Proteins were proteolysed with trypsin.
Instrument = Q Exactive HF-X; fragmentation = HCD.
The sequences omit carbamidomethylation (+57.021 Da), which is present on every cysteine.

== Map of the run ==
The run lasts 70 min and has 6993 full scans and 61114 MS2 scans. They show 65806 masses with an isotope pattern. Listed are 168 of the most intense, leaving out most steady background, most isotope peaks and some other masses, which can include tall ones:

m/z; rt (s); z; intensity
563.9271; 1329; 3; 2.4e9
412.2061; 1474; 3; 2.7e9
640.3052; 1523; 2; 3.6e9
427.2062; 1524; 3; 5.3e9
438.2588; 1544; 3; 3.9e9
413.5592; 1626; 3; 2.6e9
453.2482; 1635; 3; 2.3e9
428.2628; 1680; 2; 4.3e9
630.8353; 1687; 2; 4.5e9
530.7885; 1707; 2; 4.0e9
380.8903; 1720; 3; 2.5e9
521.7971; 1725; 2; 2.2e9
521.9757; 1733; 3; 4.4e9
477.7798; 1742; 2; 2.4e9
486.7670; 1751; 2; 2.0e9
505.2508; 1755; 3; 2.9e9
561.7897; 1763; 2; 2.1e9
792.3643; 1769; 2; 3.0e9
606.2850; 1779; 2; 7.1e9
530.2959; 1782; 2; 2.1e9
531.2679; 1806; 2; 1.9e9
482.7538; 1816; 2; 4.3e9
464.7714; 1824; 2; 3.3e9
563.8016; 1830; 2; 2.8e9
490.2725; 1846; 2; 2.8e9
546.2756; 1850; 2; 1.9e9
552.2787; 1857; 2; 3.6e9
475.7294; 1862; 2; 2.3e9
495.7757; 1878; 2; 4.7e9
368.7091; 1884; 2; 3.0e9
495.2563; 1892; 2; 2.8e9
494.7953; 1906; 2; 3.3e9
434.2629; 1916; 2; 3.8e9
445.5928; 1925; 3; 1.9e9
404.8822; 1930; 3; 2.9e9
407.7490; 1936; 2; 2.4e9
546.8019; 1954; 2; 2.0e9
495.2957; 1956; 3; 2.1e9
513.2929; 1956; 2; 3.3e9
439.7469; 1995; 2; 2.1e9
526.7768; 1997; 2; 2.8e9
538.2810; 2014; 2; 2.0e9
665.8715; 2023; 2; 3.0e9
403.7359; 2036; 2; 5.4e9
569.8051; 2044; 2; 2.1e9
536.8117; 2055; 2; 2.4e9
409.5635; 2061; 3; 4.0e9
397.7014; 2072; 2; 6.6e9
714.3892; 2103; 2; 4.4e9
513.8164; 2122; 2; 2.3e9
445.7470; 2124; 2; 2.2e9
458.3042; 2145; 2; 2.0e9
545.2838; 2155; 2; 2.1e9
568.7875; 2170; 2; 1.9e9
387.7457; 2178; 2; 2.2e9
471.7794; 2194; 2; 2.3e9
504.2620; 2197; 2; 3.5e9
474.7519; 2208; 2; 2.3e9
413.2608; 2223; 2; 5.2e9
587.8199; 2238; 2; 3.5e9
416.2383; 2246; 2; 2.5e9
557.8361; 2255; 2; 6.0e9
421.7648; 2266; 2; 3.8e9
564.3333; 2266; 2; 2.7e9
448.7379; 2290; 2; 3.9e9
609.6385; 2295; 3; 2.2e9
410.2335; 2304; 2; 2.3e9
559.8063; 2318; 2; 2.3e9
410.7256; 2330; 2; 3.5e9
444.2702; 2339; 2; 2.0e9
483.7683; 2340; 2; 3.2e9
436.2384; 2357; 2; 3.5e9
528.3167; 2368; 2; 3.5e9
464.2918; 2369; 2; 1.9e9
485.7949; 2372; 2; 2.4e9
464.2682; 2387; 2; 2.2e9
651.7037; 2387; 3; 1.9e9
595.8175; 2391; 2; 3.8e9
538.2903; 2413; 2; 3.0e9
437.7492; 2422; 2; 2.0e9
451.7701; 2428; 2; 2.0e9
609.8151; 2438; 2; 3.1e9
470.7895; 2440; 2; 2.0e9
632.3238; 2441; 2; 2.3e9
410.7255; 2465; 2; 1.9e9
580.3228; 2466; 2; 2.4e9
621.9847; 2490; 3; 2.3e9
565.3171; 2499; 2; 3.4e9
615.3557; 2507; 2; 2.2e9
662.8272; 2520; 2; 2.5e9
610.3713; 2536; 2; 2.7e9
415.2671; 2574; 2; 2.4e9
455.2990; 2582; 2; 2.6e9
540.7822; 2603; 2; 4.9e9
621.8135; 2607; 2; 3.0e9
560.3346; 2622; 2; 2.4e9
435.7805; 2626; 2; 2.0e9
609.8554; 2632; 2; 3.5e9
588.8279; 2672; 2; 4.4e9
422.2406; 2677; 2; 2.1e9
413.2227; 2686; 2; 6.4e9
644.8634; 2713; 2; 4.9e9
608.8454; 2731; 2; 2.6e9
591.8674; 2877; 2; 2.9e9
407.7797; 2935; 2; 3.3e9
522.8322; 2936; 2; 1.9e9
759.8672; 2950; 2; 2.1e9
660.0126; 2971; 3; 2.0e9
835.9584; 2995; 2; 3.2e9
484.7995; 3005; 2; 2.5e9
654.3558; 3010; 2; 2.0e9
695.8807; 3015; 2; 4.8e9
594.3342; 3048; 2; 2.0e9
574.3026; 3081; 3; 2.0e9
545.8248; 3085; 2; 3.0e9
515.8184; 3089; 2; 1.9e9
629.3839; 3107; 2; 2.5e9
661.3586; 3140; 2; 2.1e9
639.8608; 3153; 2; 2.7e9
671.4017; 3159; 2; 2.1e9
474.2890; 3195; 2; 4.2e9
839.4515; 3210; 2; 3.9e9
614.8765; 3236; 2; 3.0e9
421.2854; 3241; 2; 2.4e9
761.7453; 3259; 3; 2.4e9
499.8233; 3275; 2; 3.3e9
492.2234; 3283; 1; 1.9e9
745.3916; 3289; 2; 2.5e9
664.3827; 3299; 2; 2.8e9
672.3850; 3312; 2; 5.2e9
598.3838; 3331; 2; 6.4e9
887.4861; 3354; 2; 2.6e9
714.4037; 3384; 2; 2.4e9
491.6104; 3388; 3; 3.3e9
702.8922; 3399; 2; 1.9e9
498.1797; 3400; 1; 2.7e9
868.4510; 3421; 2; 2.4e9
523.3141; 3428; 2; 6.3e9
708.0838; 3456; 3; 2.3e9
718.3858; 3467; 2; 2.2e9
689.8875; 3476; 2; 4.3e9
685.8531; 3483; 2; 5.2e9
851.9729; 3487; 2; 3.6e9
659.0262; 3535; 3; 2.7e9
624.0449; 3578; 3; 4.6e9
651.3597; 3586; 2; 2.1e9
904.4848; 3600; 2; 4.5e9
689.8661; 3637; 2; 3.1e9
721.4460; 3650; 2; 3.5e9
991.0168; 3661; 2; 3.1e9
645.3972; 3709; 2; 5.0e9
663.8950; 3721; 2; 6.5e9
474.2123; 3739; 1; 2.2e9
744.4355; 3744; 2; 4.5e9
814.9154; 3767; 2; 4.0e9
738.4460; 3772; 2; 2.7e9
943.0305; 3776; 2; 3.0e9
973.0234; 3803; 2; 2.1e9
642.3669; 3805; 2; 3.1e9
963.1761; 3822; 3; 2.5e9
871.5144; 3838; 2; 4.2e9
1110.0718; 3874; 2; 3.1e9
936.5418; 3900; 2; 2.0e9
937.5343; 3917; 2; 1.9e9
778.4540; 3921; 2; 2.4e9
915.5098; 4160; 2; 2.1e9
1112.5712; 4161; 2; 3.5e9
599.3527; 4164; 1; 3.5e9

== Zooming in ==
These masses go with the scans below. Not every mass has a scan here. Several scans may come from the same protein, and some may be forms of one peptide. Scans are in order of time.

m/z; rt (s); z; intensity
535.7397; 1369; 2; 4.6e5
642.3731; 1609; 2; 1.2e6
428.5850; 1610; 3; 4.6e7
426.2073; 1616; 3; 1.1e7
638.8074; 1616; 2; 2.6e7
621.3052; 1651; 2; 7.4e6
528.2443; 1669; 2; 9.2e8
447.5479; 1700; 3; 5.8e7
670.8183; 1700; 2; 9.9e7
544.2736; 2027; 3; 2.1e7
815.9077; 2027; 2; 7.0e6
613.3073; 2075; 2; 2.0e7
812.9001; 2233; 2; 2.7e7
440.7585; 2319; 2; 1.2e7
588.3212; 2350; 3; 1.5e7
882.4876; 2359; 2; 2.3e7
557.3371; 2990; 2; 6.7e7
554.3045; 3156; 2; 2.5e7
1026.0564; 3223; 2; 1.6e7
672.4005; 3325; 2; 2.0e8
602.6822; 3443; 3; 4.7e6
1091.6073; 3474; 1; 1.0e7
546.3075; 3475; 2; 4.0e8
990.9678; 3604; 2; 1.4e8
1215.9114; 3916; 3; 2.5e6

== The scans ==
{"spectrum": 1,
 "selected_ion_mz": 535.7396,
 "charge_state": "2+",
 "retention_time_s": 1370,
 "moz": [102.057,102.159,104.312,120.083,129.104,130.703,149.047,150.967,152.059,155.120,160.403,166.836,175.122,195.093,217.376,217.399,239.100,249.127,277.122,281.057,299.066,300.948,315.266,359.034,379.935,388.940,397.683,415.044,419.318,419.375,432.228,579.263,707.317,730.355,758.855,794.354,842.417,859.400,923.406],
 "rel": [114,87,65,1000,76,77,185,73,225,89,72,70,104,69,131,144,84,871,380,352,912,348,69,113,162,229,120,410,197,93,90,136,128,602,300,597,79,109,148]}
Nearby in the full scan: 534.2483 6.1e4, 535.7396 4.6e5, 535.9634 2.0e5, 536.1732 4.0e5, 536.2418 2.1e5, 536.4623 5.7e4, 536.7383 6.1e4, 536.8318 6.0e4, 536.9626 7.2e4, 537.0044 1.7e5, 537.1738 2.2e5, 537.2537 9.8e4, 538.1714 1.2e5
Peak identities: 175.122 y1 +R, 432.228 y3 +QE, 579.263 y4 +M[Oxidation], 707.317 y5 +Q, 794.354 y6 +S, 397.683 y6 2+, 923.406 y7 +E, 277.122 b2 +FE, 730.355 y6-CH4SO, 859.400 y7-CH4SO, 249.127 a2, 102.057 imm. E, 120.083 imm. F
Sequences that fit:
1. FESQM[Oxidation]QER (prob. 99%)

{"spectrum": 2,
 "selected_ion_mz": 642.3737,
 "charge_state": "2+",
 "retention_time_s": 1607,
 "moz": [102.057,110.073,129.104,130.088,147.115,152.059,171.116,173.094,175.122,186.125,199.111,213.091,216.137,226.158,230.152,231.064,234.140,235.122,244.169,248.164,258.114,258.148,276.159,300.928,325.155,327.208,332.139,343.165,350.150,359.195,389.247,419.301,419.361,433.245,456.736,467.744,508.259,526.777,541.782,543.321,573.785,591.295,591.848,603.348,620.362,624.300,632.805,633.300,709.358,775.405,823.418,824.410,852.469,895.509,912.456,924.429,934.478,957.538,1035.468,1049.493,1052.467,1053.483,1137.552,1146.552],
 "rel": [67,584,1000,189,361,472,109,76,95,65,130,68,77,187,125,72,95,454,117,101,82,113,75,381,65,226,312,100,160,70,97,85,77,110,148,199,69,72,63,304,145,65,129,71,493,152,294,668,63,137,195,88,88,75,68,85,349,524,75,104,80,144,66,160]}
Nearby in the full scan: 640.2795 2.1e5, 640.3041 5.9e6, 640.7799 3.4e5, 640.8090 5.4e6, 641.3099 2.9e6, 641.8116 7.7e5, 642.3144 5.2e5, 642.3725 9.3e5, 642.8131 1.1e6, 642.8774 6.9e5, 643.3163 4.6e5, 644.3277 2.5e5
Peak identities: 147.115 y1 +K, 276.159 y2 +E, 389.247 y3 +L, 603.348 y5 +VD, 957.538 y8 +PEK, 543.321 y9 2+ +K, 591.848 y10 2+ +P, 199.111 b2 +TP, 327.208 b3 +K, 895.509 b8, 129.104 y1-H2O, 130.088 y1-NH3, 258.148 y2-H2O, 171.116 a2, 102.057 imm. E
Sequences that fit:
1. TPKPEKVDLEK (prob. 95%)
Probably mixed in: HPDPQFEGQTK, charge 2, m/z 642.31; its peaks: 235.122 b2, 248.164 y2, 350.150 b3, 433.245 y4, 709.358 y6, 934.478 y8, 1146.552 y10

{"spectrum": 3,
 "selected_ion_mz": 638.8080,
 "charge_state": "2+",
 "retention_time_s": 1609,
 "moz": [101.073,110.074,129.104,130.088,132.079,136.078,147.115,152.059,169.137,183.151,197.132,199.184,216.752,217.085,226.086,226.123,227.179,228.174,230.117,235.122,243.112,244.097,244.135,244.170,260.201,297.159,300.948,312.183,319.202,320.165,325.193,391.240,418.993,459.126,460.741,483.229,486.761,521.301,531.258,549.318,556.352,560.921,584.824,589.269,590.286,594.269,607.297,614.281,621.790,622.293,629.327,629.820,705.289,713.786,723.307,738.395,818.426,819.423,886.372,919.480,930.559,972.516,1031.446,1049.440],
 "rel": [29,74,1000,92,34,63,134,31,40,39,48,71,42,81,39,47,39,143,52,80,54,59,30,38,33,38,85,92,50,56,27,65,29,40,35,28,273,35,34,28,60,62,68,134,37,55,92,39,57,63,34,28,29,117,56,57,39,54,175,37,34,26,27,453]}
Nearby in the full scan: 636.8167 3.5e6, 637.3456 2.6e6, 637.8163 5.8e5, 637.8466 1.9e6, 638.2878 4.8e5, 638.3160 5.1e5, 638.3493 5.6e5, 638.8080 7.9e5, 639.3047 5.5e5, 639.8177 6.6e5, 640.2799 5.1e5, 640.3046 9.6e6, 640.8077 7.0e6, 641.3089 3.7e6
Peak identities: 147.115 y1 +K, 319.202 y3 +AT, 594.269 y5 +CD, 723.307 y6 +E, 886.372 y7 +Y, 1049.440 y8 +Y, 589.269 y9 2+ +K, 228.174 b2 +VK, 391.240 b3 +Y, 129.104 y1-H2O, 130.088 y1-NH3, 136.078 imm. Y
Sequences that fit:
1. VKYYECDATK (prob. 99%)

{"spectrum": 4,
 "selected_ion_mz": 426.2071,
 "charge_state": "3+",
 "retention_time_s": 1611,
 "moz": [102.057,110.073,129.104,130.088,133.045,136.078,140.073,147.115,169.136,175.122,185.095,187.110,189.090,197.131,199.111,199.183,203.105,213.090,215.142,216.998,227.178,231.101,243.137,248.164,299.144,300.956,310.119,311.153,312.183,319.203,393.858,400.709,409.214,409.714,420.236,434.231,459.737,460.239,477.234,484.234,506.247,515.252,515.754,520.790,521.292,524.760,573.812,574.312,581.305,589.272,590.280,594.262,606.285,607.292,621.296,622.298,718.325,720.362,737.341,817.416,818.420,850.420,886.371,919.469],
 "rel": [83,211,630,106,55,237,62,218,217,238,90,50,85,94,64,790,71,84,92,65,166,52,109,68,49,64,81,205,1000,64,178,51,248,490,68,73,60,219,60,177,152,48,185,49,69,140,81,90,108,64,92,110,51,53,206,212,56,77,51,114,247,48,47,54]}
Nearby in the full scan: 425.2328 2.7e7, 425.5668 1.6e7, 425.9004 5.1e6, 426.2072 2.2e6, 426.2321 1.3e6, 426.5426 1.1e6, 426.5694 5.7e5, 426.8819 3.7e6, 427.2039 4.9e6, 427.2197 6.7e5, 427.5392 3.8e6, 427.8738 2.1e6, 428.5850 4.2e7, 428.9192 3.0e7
The same neutral mass as scan 3, in a different charge state and at about the same time. The peaks in common include scan 3's y1, y3, y5, y7 and y9 2+.
Peak identities: 147.115 y1 +K, 248.164 y2 +T, 319.203 y3 +A, 434.231 y4 +D, 594.262 y5 +C, 886.371 y7 +YE, 589.272 y9 2+ +KY, 129.104 y1-H2O, 130.088 y1-NH3, 102.057 imm. E, 133.045 imm. C(cam), 136.078 imm. Y
Sequences that fit:
1. VKYYECDATK (prob. 90%)
Probably mixed in: IIETPVHGDHR, charge 3, m/z 425.23; its peaks: 175.122 y1, 227.178 b2, 312.183 y2, 484.234 y4, 621.296 y5, 720.362 y6, 817.416 y7

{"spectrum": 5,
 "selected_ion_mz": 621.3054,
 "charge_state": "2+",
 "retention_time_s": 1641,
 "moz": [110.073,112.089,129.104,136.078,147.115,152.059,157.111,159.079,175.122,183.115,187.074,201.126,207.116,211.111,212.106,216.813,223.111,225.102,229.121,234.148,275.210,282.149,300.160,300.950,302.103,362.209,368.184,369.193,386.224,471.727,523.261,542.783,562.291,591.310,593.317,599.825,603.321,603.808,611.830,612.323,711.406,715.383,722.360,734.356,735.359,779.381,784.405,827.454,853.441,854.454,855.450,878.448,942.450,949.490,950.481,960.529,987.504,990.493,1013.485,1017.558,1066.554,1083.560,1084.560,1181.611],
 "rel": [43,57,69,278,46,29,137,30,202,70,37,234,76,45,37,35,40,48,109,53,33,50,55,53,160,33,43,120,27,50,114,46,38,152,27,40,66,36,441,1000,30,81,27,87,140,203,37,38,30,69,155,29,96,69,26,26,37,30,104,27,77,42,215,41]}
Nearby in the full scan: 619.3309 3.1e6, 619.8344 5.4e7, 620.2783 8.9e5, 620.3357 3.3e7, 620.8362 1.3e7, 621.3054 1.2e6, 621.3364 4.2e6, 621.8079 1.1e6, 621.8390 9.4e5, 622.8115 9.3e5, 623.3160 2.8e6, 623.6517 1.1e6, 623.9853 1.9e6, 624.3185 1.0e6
Peak identities: 147.115 y1 +K, 234.148 y2 +S, 362.209 y3 +Q, 722.360 y6 +NM[Oxidation]V, 779.381 y7 +G, 942.450 y8 +Y, 471.727 y8 2+, 1013.485 y9 +A, 229.121 b2 +EV, 300.160 b3 +A, 129.104 y1-H2O, 715.383 y7-CH4SO, 878.448 y8-CH4SO, 949.490 y9-CH4SO, 211.111 b2-H2O, 282.149 b3-H2O, 201.126 a2, 136.078 imm. Y
Sequences that fit:
1. EVAYGNM[Oxidation]VQSK (prob. 99%)

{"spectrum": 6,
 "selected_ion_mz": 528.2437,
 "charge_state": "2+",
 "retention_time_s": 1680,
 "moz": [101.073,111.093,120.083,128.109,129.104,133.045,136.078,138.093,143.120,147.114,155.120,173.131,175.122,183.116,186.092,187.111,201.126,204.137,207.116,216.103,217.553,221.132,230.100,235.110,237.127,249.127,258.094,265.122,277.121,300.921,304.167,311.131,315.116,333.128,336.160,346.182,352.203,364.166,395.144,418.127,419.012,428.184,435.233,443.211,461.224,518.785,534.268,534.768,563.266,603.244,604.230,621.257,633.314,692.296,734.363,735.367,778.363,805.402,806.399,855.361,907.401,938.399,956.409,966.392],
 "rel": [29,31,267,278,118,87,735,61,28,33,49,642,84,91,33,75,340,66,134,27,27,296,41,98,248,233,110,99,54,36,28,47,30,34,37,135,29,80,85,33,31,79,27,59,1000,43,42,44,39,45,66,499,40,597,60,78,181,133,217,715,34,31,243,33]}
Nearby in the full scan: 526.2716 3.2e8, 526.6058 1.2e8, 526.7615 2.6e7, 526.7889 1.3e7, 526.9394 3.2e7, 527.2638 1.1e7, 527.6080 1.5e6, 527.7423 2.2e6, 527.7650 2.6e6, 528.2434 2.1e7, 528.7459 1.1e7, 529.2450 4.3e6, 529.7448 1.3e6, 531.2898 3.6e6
Peak identities: 175.122 y1 +R, 304.167 y2 +E, 563.266 y4 +MQ, 778.363 y6 +SQ, 907.401 y7 +E, 277.121 b2 +FE, 249.127 a2, 336.160 a3, 101.073 imm. Q, 120.083 imm. F
Sequences that fit:
1. FESQMQER as its M+1 isotope (prob. 55%)
2. other (prob. 45%)

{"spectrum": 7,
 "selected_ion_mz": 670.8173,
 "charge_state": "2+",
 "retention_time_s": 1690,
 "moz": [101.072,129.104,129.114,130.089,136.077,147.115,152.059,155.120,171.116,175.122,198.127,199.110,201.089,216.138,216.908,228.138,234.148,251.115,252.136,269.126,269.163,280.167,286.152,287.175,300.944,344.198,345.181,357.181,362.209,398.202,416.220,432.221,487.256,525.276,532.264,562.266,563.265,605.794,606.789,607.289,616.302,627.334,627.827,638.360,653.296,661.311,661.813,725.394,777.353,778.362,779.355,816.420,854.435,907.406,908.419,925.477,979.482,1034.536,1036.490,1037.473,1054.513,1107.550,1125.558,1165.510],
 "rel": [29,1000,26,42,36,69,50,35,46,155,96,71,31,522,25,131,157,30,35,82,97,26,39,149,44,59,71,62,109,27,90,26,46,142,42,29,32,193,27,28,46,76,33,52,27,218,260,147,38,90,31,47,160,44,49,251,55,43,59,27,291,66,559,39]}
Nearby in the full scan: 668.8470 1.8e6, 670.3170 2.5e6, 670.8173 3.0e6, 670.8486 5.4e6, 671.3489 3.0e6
Peak identities: 175.122 y1 +R, 432.221 y3 +QE, 563.265 y4 +M, 778.362 y6 +SQ, 907.406 y7 +E, 605.794 y9 2+ +RF, 286.152 b2 +ER, 562.266 b4 +FE, 777.353 b6 +SQ, 908.419 b7 +M, 1165.510 b9 +QE, 269.126 b2-NH3, 661.311 precursor-H2O 2+, 661.813 precursor-NH3 2+, 101.072 imm. Q, 129.114 imm. R
Sequences that fit:
1. ERFESQMQER as its M+1 isotope (prob. 85%)
2. other (prob. 15%)

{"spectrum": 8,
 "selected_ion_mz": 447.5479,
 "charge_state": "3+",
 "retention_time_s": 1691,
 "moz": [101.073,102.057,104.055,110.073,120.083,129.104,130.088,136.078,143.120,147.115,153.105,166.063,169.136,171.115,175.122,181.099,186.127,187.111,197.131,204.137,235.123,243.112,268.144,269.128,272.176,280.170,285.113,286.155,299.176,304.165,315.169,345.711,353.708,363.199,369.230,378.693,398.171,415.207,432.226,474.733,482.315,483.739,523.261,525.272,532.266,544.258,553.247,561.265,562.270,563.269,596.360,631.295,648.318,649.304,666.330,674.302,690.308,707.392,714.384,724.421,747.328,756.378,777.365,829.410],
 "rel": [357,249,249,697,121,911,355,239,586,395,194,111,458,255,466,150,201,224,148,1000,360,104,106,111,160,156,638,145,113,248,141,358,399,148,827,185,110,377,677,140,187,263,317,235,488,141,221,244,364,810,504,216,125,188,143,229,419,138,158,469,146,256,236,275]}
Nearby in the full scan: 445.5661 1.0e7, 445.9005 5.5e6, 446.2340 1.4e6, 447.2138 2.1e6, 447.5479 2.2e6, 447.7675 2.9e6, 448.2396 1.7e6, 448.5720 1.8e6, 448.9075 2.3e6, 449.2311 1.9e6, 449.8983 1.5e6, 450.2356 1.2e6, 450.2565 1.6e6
Peak identities: 175.122 y1 +R, 304.165 y2 +E, 432.226 y3 +Q, 563.269 y4 +M, 286.155 b2 +ER, 562.270 b4 +FE, 649.304 b5 +S, 777.365 b6 +Q, 674.302 y5-NH3, 268.144 b2-H2O, 269.128 b2-NH3, 544.258 b4-H2O, 631.295 b5-H2O, 102.057 a1, 101.073 imm. Q, 104.055 imm. M, 120.083 imm. F
Sequences that fit:
1. ERFESQMQER as its M+1 isotope (prob. 99%)

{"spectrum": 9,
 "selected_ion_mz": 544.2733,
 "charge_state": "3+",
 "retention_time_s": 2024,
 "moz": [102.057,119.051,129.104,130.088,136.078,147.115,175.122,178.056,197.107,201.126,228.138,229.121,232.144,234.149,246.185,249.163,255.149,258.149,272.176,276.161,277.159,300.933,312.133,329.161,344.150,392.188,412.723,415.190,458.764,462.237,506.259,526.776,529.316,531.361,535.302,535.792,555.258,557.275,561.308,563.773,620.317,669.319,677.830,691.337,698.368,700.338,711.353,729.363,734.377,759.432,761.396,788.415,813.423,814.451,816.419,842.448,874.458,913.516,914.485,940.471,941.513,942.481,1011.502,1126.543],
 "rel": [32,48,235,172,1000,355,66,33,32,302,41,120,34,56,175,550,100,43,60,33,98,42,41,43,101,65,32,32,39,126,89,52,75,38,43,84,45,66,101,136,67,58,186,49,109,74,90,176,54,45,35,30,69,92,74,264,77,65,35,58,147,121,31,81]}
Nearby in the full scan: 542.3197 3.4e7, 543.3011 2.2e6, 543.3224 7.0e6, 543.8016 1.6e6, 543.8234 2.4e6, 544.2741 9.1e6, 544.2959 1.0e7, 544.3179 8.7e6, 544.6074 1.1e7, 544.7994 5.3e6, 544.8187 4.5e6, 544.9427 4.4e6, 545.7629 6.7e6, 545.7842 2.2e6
Peak identities: 147.115 y1 +K, 234.149 y2 +S, 462.237 y4 +NN, 561.308 y5 +V, 698.368 y6 +H, 940.471 y8 +NQ, 1011.502 y9 +A, 506.259 y9 2+, 1126.543 y10 +D, 563.773 y10 2+, 620.317 y11 2+ +I, 677.830 y12 2+ +D, 734.377 y13 2+ +L, 277.159 b2 +YL, 392.188 b3 +D, 691.337 b6 +IDA, 129.104 y1-H2O, 130.088 y1-NH3, 555.258 y10-NH3 2+, 669.319 y12-NH3 2+, 249.163 a2, 201.126 internal LD-CO, 229.121 internal LD, 344.150 internal DID, 415.190 internal DIDA, 136.078 imm. Y
Sequences that fit:
1. YLDIDANQHVNNSK (prob. 99%)

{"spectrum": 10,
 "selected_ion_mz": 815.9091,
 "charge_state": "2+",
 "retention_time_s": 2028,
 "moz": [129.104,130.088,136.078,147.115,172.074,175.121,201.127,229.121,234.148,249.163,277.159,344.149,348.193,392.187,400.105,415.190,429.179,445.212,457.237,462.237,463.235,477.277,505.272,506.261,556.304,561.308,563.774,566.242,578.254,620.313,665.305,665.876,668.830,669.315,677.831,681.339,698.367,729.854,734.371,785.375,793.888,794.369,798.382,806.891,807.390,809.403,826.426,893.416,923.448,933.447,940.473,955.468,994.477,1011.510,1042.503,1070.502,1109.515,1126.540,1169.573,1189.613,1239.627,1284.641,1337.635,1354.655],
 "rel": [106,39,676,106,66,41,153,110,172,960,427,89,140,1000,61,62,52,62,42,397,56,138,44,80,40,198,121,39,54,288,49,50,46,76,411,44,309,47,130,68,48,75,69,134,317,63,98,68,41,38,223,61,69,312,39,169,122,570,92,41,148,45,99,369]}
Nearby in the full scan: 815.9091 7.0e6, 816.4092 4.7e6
The same neutral mass as scan 9, at another charge and at about the same time. The peaks in common include scan 9's y8, y9, y9 2+, y10, y10 2+, y11 2+, y12 2+ and y13 2+.
Peak identities: 147.115 y1 +K, 234.148 y2 +S, 348.193 y3 +N, 462.237 y4 +N, 561.308 y5 +V, 698.367 y6 +H, 826.426 y7 +Q, 940.473 y8 +N, 1011.510 y9 +A, 506.261 y9 2+, 1126.540 y10 +D, 563.774 y10 2+, 1239.627 y11 +I, 620.313 y11 2+, 1354.655 y12 +D, 677.831 y12 2+, 734.371 y13 2+ +L, 277.159 b2 +YL, 392.187 b3 +D, 505.272 b4 +I, 933.447 b8, 1070.502 b9 +H, 1169.573 b10 +V, 129.104 y1-H2O, 130.088 y1-NH3, 445.212 y4-NH3, 681.339 y6-NH3, 809.403 y7-NH3, 923.448 y8-NH3, 994.477 y9-NH3, 1109.515 y10-NH3, 1337.635 y12-NH3, 668.830 y12-H2O 2+, 669.315 y12-NH3 2+, 249.163 a2, 477.277 a4, 807.390 precursor-NH3 2+, 201.127 internal LD-CO, 229.121 internal LD, 344.149 internal DID, 415.190 internal DIDA, 429.179 internal DANQ, 457.237 internal LDID, 136.078 imm. Y
Sequences that fit:
1. YLDIDANQHVNNSK (prob. 99%)

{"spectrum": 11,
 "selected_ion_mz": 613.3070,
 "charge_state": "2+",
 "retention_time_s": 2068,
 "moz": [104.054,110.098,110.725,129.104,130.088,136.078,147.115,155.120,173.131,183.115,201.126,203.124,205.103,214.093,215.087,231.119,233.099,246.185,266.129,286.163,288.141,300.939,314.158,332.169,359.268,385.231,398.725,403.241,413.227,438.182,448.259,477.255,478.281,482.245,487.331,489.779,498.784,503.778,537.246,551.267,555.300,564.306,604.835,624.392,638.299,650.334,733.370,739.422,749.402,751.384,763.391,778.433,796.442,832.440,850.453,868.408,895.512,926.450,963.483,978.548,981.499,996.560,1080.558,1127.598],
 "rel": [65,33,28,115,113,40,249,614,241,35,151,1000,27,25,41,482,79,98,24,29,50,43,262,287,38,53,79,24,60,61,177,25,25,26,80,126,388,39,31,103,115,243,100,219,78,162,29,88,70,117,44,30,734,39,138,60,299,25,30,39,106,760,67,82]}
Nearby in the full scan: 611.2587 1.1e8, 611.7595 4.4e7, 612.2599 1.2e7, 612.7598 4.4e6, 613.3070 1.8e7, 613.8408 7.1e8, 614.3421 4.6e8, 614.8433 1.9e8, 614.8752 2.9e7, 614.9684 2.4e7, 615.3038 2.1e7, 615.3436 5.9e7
Compared with scan 5, the neutral mass is about 16.00 Da lighter. Recurring here: that scan's y1. Moved by the same mass: that scan's y7 to 763.391, y8 to 926.450.
Peak identities: 147.115 y1 +K, 763.391 y7, 926.450 y8 +Y, 130.088 y1-NH3, 288.141 y5-NH3 2+, 201.126 a2, 104.054 imm. M, 136.078 imm. Y
Sequences that fit:
1. EVAYGNMVQSK (prob. 90%)

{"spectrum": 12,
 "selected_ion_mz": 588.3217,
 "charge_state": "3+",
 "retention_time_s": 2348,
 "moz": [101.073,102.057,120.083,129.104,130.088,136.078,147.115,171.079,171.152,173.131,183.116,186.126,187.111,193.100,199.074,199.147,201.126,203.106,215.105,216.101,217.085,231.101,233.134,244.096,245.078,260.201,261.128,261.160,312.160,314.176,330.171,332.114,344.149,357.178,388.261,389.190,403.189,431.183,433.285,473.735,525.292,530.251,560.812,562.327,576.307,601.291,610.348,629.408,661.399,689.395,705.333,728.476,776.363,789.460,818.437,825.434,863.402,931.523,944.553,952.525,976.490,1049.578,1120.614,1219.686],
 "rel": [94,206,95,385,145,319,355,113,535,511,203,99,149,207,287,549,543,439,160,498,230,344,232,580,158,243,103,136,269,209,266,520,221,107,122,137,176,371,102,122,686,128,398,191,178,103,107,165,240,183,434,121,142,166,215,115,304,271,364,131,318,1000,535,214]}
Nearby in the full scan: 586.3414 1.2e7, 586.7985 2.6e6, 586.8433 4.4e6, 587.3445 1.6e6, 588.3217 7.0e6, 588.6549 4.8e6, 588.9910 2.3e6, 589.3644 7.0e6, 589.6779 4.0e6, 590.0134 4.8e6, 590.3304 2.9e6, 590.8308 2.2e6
Peak identities: 147.115 y1 +K, 433.285 y4 +ASK, 562.327 y5 +E, 661.399 y6 +V, 789.460 y7 +Q, 952.525 y8 +Y, 1049.578 y9 +P, 525.292 y9 2+, 1120.614 y10 +A, 560.812 y10 2+, 1219.686 y11 +V, 610.348 y11 2+, 825.434 y15 2+, 201.126 b2 +IS, 330.171 b3 +E, 129.104 y1-H2O, 130.088 y1-NH3, 183.116 b2-H2O, 312.160 b3-H2O, 173.131 a2, 314.176 internal DVV, 332.114 internal SED, 344.149 internal EDV, 389.190 internal PYQ, 431.183 internal SEDV, 101.073 imm. Q, 102.057 imm. E, 136.078 imm. Y
Sequences that fit:
1. ISEDVVAPYQVEASKK (prob. 99%)

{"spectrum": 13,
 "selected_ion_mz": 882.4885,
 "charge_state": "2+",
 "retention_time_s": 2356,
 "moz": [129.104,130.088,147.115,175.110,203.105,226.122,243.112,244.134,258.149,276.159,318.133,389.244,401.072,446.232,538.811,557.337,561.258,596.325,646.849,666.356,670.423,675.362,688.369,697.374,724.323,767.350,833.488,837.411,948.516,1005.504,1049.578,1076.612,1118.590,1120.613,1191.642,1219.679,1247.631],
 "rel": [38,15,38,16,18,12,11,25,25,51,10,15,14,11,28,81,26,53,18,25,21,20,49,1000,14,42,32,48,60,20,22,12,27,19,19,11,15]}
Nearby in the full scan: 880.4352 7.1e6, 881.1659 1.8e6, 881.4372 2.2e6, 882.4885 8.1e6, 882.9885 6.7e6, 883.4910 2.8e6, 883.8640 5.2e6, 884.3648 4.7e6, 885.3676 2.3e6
Peak identities: 147.115 y1 +K, 1049.578 y9, 1120.613 y10 +A, 1219.679 y11 +V, 130.088 y1-NH3
Sequences that fit:
1. ISEDVVAPYQVEASKK as its M+1 isotope (prob. 65%)
2. other (prob. 35%)

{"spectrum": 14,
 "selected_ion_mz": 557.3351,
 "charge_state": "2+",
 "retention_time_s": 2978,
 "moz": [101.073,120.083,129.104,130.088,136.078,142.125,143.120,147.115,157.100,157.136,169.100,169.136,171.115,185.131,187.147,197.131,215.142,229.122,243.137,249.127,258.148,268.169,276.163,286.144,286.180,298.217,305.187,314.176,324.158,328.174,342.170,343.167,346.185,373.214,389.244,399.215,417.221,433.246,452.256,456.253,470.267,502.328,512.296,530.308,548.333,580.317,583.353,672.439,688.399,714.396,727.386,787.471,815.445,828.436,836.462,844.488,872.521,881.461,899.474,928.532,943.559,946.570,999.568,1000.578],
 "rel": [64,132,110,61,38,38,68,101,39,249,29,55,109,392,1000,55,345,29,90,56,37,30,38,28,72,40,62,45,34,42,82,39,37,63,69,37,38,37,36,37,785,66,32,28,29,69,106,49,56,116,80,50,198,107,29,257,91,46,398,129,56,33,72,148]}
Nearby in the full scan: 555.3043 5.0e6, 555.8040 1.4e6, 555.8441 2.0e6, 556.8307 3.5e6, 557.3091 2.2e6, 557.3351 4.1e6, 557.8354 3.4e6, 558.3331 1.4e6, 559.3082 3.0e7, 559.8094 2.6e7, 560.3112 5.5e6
Peak identities: 147.115 y1 +K, 389.244 y3 +LE, 502.328 y4 +L, 672.439 y6 +AV, 787.471 y7 +D, 844.488 y8 +G, 943.559 y9 +V, 1000.578 y10 +G, 171.115 b2 +LG, 129.104 y1-H2O, 130.088 y1-NH3, 258.148 y2-H2O, 143.120 a2, 548.333 precursor-H2O 2+
Sequences that fit:
1. LGVGDAVLLEK (prob. 99%)
Probably mixed in: IALTMLPPEK, charge 2, m/z 556.82; its peaks: 185.131 b2, 298.217 b3, 373.214 y3, 470.267 y4, 530.308 b5, 583.353 y5, 714.396 y6, 815.445 y7, 928.532 y8, 999.568 y9

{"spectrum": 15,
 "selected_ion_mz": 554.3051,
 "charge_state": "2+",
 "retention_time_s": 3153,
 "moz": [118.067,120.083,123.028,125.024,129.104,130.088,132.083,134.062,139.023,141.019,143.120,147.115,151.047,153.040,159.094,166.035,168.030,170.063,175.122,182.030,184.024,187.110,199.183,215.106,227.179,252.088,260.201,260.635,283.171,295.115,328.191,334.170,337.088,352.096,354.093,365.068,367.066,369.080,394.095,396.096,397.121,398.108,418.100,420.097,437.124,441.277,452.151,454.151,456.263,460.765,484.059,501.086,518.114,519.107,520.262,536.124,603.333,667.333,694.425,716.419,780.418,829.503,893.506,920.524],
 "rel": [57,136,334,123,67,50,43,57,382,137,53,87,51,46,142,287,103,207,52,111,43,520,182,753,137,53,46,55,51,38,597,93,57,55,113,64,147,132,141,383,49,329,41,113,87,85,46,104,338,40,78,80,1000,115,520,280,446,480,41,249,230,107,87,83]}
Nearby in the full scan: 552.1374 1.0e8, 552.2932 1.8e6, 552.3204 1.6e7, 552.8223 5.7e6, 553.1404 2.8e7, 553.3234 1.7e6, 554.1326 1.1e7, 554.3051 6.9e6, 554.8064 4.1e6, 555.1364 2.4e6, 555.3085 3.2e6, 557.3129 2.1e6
Peak identities: 175.122 y1 +R, 520.262 y4 +PTM[Oxidation], 260.635 y4 2+, 667.333 y5 +F, 334.170 y5 2+, 780.418 y6 +L, 893.506 y7 +L, 215.106 b2 +DV, 328.191 b3 +L, 441.277 b4 +L, 456.263 y4-CH4SO, 603.333 y5-CH4SO, 716.419 y6-CH4SO, 829.503 y7-CH4SO, 187.110 a2, 120.083 imm. F
Sequences that fit:
1. DVLLFPTM[Oxidation]R (prob. 99%)

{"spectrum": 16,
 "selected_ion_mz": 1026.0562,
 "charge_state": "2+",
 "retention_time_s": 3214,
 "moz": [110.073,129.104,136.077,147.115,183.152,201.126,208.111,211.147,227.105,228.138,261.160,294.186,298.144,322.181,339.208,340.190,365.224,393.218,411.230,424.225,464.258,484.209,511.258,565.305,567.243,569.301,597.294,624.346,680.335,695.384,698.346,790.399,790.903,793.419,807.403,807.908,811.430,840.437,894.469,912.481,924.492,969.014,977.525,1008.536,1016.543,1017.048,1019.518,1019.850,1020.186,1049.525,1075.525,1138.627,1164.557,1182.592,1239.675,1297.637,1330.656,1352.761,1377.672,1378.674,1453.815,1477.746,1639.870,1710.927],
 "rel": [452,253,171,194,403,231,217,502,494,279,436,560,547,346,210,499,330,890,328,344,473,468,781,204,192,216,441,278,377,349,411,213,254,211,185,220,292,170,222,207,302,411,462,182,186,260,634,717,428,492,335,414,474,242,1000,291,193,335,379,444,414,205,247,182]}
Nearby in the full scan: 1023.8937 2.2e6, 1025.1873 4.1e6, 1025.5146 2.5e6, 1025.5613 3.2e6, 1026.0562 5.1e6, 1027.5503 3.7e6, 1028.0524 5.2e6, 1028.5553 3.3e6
Peak identities: 147.115 y1 +K, 261.160 y2 +N, 424.225 y3 +Y, 511.258 y4 +S, 624.346 y5 +L, 695.384 y6 +A, 924.492 y8 +TQ, 1138.627 y10 +IT, 1239.675 y11 +T, 1352.761 y12 +I, 1453.815 y13 +T, 1639.870 y15 +GE, 1710.927 y16 +A, 969.014 y18 2+ +PE, 211.147 b2 +LP, 340.190 b3 +E, 411.230 b4 +A, 597.294 b6 +GE, 698.346 b7 +T, 811.430 b8 +I, 912.481 b9 +T, 129.104 y1-H2O, 322.181 b3-H2O, 393.218 b4-H2O, 680.335 b7-H2O, 793.419 b8-H2O, 894.469 b9-H2O, 183.152 a2, 569.301 a6, 1016.543 precursor-H2O 2+, 1017.048 precursor-NH3 2+, 201.126 internal LS, 227.105 internal PE, 298.144 internal PEA, 484.209 internal PEAGE, 136.077 imm. Y
Sequences that fit:
1. LPEAGETITITTQALSYNK as its M+1 isotope (prob. 99%)

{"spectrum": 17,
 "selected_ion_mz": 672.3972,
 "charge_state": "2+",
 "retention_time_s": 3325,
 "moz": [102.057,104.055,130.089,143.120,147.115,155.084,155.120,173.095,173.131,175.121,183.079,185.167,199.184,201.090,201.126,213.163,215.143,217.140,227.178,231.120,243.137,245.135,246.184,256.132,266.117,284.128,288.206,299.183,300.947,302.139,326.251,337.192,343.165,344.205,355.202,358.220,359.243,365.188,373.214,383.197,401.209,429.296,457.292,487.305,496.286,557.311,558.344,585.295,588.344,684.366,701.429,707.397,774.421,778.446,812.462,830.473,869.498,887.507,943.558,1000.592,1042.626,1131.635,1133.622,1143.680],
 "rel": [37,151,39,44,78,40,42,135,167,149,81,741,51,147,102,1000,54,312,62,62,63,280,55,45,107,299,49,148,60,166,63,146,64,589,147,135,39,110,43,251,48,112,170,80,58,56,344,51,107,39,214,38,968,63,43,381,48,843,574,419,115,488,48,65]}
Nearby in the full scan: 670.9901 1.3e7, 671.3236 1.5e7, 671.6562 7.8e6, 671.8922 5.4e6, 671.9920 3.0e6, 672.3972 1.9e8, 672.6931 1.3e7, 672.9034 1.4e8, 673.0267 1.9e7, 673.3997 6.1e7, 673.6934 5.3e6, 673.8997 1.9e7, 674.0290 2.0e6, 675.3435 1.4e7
Peak identities: 175.121 y1 +R, 288.206 y2 +I, 359.243 y3 +A, 487.305 y4 +Q, 558.344 y5 +A, 337.192 y6 2+ +D, 774.421 y7 +T, 887.507 y8 +L, 1000.592 y9 +L, 1131.635 y10 +M, 213.163 b2 +LV, 344.205 b3 +M, 457.292 b4 +L, 869.498 y8-H2O, 557.311 y10-H2O 2+, 185.167 a2, 429.296 a4, 199.184 internal LL-CO, 215.143 internal LT, 217.140 internal ML-CO, 227.178 internal LL, 231.120 internal VM, 245.135 internal ML, 358.220 internal MLL, 104.055 imm. M
Sequences that fit:
1. LVMLLTDAQAIR (prob. 99%)
Probably mixed in: EATVLELNDLVK, charge 2, m/z 672.39; its peaks: 147.115 y1, 201.090 b2, 246.184 y2, 302.139 b3, 401.209 b4, 588.344 y5, 701.429 y6, 830.473 y7, 943.558 y8, 1042.626 y9, 1143.680 y10

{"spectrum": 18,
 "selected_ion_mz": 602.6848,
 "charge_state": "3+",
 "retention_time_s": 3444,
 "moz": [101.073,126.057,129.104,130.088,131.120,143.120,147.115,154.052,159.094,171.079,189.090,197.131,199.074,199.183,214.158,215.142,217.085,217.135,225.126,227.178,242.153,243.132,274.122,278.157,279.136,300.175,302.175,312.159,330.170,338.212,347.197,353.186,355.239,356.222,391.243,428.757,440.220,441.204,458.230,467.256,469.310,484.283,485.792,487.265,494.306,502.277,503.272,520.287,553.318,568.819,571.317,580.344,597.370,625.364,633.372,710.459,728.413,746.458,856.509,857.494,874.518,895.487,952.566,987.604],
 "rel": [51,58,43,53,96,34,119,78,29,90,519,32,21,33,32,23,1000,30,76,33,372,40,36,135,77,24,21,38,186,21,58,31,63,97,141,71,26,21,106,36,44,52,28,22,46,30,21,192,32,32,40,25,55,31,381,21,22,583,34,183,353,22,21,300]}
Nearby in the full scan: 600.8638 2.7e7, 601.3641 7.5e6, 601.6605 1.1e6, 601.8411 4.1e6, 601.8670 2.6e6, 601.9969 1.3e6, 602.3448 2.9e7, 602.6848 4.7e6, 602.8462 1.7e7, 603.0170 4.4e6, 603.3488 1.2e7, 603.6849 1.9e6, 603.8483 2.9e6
Peak identities: 553.318 y4, 895.487 y7 +NDI, 568.819 y9 2+ +LQ, 625.364 y10 2+ +I, 503.272 y8-H2O 2+, 143.120 a2, 159.094 imm. W
Sequences that fit:
1. GLSWIILQNDIHIQR (prob. 90%)

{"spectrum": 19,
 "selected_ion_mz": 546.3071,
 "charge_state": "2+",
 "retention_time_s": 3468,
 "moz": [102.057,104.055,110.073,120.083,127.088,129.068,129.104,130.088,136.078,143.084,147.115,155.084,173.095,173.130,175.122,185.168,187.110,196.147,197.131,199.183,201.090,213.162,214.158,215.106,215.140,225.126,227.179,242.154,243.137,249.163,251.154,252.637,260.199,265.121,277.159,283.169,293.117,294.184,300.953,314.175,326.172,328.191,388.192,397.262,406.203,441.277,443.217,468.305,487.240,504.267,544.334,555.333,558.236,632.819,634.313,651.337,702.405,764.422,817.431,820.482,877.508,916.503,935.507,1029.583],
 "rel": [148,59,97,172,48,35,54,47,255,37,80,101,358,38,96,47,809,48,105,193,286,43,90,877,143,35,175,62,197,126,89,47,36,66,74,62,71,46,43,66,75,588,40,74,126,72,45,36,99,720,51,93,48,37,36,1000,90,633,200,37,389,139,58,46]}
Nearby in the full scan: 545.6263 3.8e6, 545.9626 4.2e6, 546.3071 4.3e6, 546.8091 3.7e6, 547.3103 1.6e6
Against scan 15, this peptide measures about 16.00 Da lighter. The peaks in common include scan 15's b2, b3, b4 and y1. Shifted by that mass, divided by the ion's charge: that scan's y4 to 504.267, y4 2+ to 252.637, y5 to 651.337, y5 2+ to 326.172, y6 to 764.422.
Peak identities: 175.122 y1 +R, 504.267 y4 +PTM, 252.637 y4 2+, 651.337 y5 +F, 326.172 y5 2+, 764.422 y6 +L, 877.508 y7 +L, 215.106 b2 +DV, 328.191 b3 +L, 441.277 b4 +L, 487.240 y4-NH3, 634.313 y5-NH3, 187.110 a2, 185.168 internal VL-CO, 199.183 internal LL-CO, 213.162 internal VL, 227.179 internal LL, 104.055 imm. M, 120.083 imm. F
Sequences that fit:
1. DVLLFPTMR (prob. 99%)
Probably mixed in: AELEYLVDFSAHLK, charge 3, m/z 545.63; its peaks: 147.115 y1, 201.090 b2, 260.199 y2, 314.175 b3, 397.262 y3, 443.217 b4, 555.333 y5, 702.405 y6, 817.431 y7, 916.503 y8, 1029.583 y9

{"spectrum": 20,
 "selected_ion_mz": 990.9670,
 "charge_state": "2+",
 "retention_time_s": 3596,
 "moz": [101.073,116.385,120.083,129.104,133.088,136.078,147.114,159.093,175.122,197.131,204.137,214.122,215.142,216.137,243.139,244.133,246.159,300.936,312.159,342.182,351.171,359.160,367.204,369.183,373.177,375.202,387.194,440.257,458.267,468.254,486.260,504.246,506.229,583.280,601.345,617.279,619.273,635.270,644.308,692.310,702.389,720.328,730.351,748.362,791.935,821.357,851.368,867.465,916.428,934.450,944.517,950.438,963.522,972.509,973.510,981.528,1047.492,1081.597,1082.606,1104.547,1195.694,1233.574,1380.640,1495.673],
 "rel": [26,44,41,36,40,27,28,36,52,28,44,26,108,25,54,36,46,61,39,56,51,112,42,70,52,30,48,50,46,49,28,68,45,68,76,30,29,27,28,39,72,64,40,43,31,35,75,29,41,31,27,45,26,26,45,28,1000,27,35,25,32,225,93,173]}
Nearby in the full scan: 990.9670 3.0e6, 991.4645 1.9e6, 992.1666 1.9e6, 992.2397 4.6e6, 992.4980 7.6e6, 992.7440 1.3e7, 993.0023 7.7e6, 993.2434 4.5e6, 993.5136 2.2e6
Peak identities: 175.122 y1 +R, 246.159 y2 +A, 375.202 y3 +E, 504.246 y4 +E, 619.273 y5 +D, 720.328 y6 +T, 851.368 y7 +M, 950.438 y8 +V, 1047.492 y9 +P, 1233.574 y10 +W, 1380.640 y11 +F, 1495.673 y12 +D, 243.139 b2 +EI, 387.194 b4 +SG, 486.260 b5 +V, 748.362 b7 +DF, 934.450 b8 +W, 312.159 b3-H2O, 369.183 b4-H2O, 468.254 b5-H2O, 583.280 b6-H2O, 730.351 b7-H2O, 916.428 b8-H2O, 215.142 a2, 458.267 a5, 197.131 internal PV, 244.133 internal SGV, 359.160 internal SGVD, 120.083 imm. F, 159.093 imm. W
Sequences that fit:
1. EISGVDFWPVMTDEEAR (prob. 99%)

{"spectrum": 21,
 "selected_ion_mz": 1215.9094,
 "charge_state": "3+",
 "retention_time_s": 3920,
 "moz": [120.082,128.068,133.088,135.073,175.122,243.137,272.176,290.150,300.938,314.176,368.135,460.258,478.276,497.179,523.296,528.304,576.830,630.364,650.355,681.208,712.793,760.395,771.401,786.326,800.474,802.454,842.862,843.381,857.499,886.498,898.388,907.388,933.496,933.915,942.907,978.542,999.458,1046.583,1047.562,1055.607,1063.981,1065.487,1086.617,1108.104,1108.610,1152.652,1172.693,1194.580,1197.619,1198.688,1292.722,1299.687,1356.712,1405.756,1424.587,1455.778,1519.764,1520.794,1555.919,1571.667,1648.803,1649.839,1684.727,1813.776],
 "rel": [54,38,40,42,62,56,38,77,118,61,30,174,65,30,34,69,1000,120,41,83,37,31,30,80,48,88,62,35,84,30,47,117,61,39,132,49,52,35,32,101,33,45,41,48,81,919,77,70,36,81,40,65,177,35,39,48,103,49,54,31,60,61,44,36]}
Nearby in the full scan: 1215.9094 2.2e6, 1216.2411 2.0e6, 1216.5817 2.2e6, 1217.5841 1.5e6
Peak identities: 175.122 y1 +R, 290.150 y2 +D, 460.258 y4 +GI, 630.364 y6 +GI, 800.474 y8 +GL, 857.499 y9 +G, 1055.607 y11 +PT, 528.304 y11 2+, 1152.652 y12 +P, 576.830 y12 2+, 1299.687 y13 +M[Oxidation], 650.355 y13 2+, 1356.712 y14 +G, 1519.764 y15 +Y, 760.395 y15 2+, 1648.803 y16 +E, 1065.487 b10, 1424.587 b13 +DED, 712.793 b13 2+, 1571.667 b14 +F, 786.326 b14 2+, 1684.727 b15 +L, 842.862 b15 2+, 1813.776 b16 +E, 907.388 b16 2+, 942.907 b17 2+ +A, 999.458 b18 2+ +L, 1063.981 b19 2+ +E, 1455.778 y15-CH4SO, 898.388 b16-H2O 2+, 933.915 b17-H2O 2+, 1194.580 precursor-CH4SO 3+, 243.137 internal LE, 314.176 internal LEA, 368.135 internal YGM[Oxidation], 497.179 internal EYGM[Oxidation], 523.296 internal PPTGGL, 120.082 imm. F
Sequences that fit:
1. AEGNDEAHQLDEDFLEALEYGM[Oxidation]PPTGGLGIGIDR (prob. 99%)

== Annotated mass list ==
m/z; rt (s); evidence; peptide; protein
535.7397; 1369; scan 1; FESQM[Oxidation]QER; lysS
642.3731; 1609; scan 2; TPKPEKVDLEK; Acyl-ACP thioesterase (A0A7Z8G517)
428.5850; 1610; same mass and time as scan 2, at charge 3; TPKPEKVDLEK; Acyl-ACP thioesterase (A0A7Z8G517)
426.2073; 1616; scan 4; VKYYECDATK; Acyl-ACP thioesterase (A0A7Z8G517)
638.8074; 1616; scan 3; VKYYECDATK; Acyl-ACP thioesterase (A0A7Z8G517)
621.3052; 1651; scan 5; EVAYGNM[Oxidation]VQSK; Acyl-ACP thioesterase (A0A7Z8G517)
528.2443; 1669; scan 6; FESQMQER as its M+1 isotope (uncertain); lysS, if the peptide is right
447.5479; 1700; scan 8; ERFESQMQER as its M+1 isotope; lysS
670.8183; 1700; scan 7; ERFESQMQER as its M+1 isotope; lysS
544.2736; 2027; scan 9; YLDIDANQHVNNSK; Acyl-ACP thioesterase (A0A7Z8G517)
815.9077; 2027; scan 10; YLDIDANQHVNNSK; Acyl-ACP thioesterase (A0A7Z8G517)
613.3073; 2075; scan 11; EVAYGNMVQSK; Acyl-ACP thioesterase (A0A7Z8G517)
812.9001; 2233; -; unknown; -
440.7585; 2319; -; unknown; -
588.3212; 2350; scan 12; ISEDVVAPYQVEASKK; Acyl-ACP thioesterase (A0A7Z8G517)
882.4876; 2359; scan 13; ISEDVVAPYQVEASKK as its M+1 isotope (uncertain); Acyl-ACP thioesterase (A0A7Z8G517), if the peptide is right
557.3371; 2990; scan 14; LGVGDAVLLEK; Acyl-ACP thioesterase (A0A7Z8G517)
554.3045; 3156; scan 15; DVLLFPTM[Oxidation]R; lysS
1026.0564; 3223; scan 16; LPEAGETITITTQALSYNK as its M+1 isotope; Acyl-ACP thioesterase (A0A7Z8G517)
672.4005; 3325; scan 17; LVMLLTDAQAIR; lysS
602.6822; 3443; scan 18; GLSWIILQNDIHIQR; Acyl-ACP thioesterase (A0A7Z8G517)
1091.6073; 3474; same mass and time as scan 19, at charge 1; DVLLFPTMR; lysS
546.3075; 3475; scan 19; DVLLFPTMR; lysS
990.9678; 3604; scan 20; EISGVDFWPVMTDEEAR; lysS
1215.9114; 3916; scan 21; AEGNDEAHQLDEDFLEALEYGM[Oxidation]PPTGGLGIGIDR; lysS

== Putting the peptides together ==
- Scans 1, 7, 8, 15, 17, 19, 20 and 21: 6 peptides of Lysine--tRNA ligase (lysS, A0A5F0MW90). These scans cover residues 331-347 and 433-497 of its 499 residues. Scan 6 may belong here too.
- Scans 2, 3, 4, 5, 9, 10, 11, 12, 14, 16 and 18: 8 peptides of Acyl-ACP thioesterase (CKN69_04045, A0A7Z8G517). These scans cover residues 12-21, 43-87, 124-139, 143-153, 163-176 and 205-215 of its 251 residues. Scan 13 may belong here too.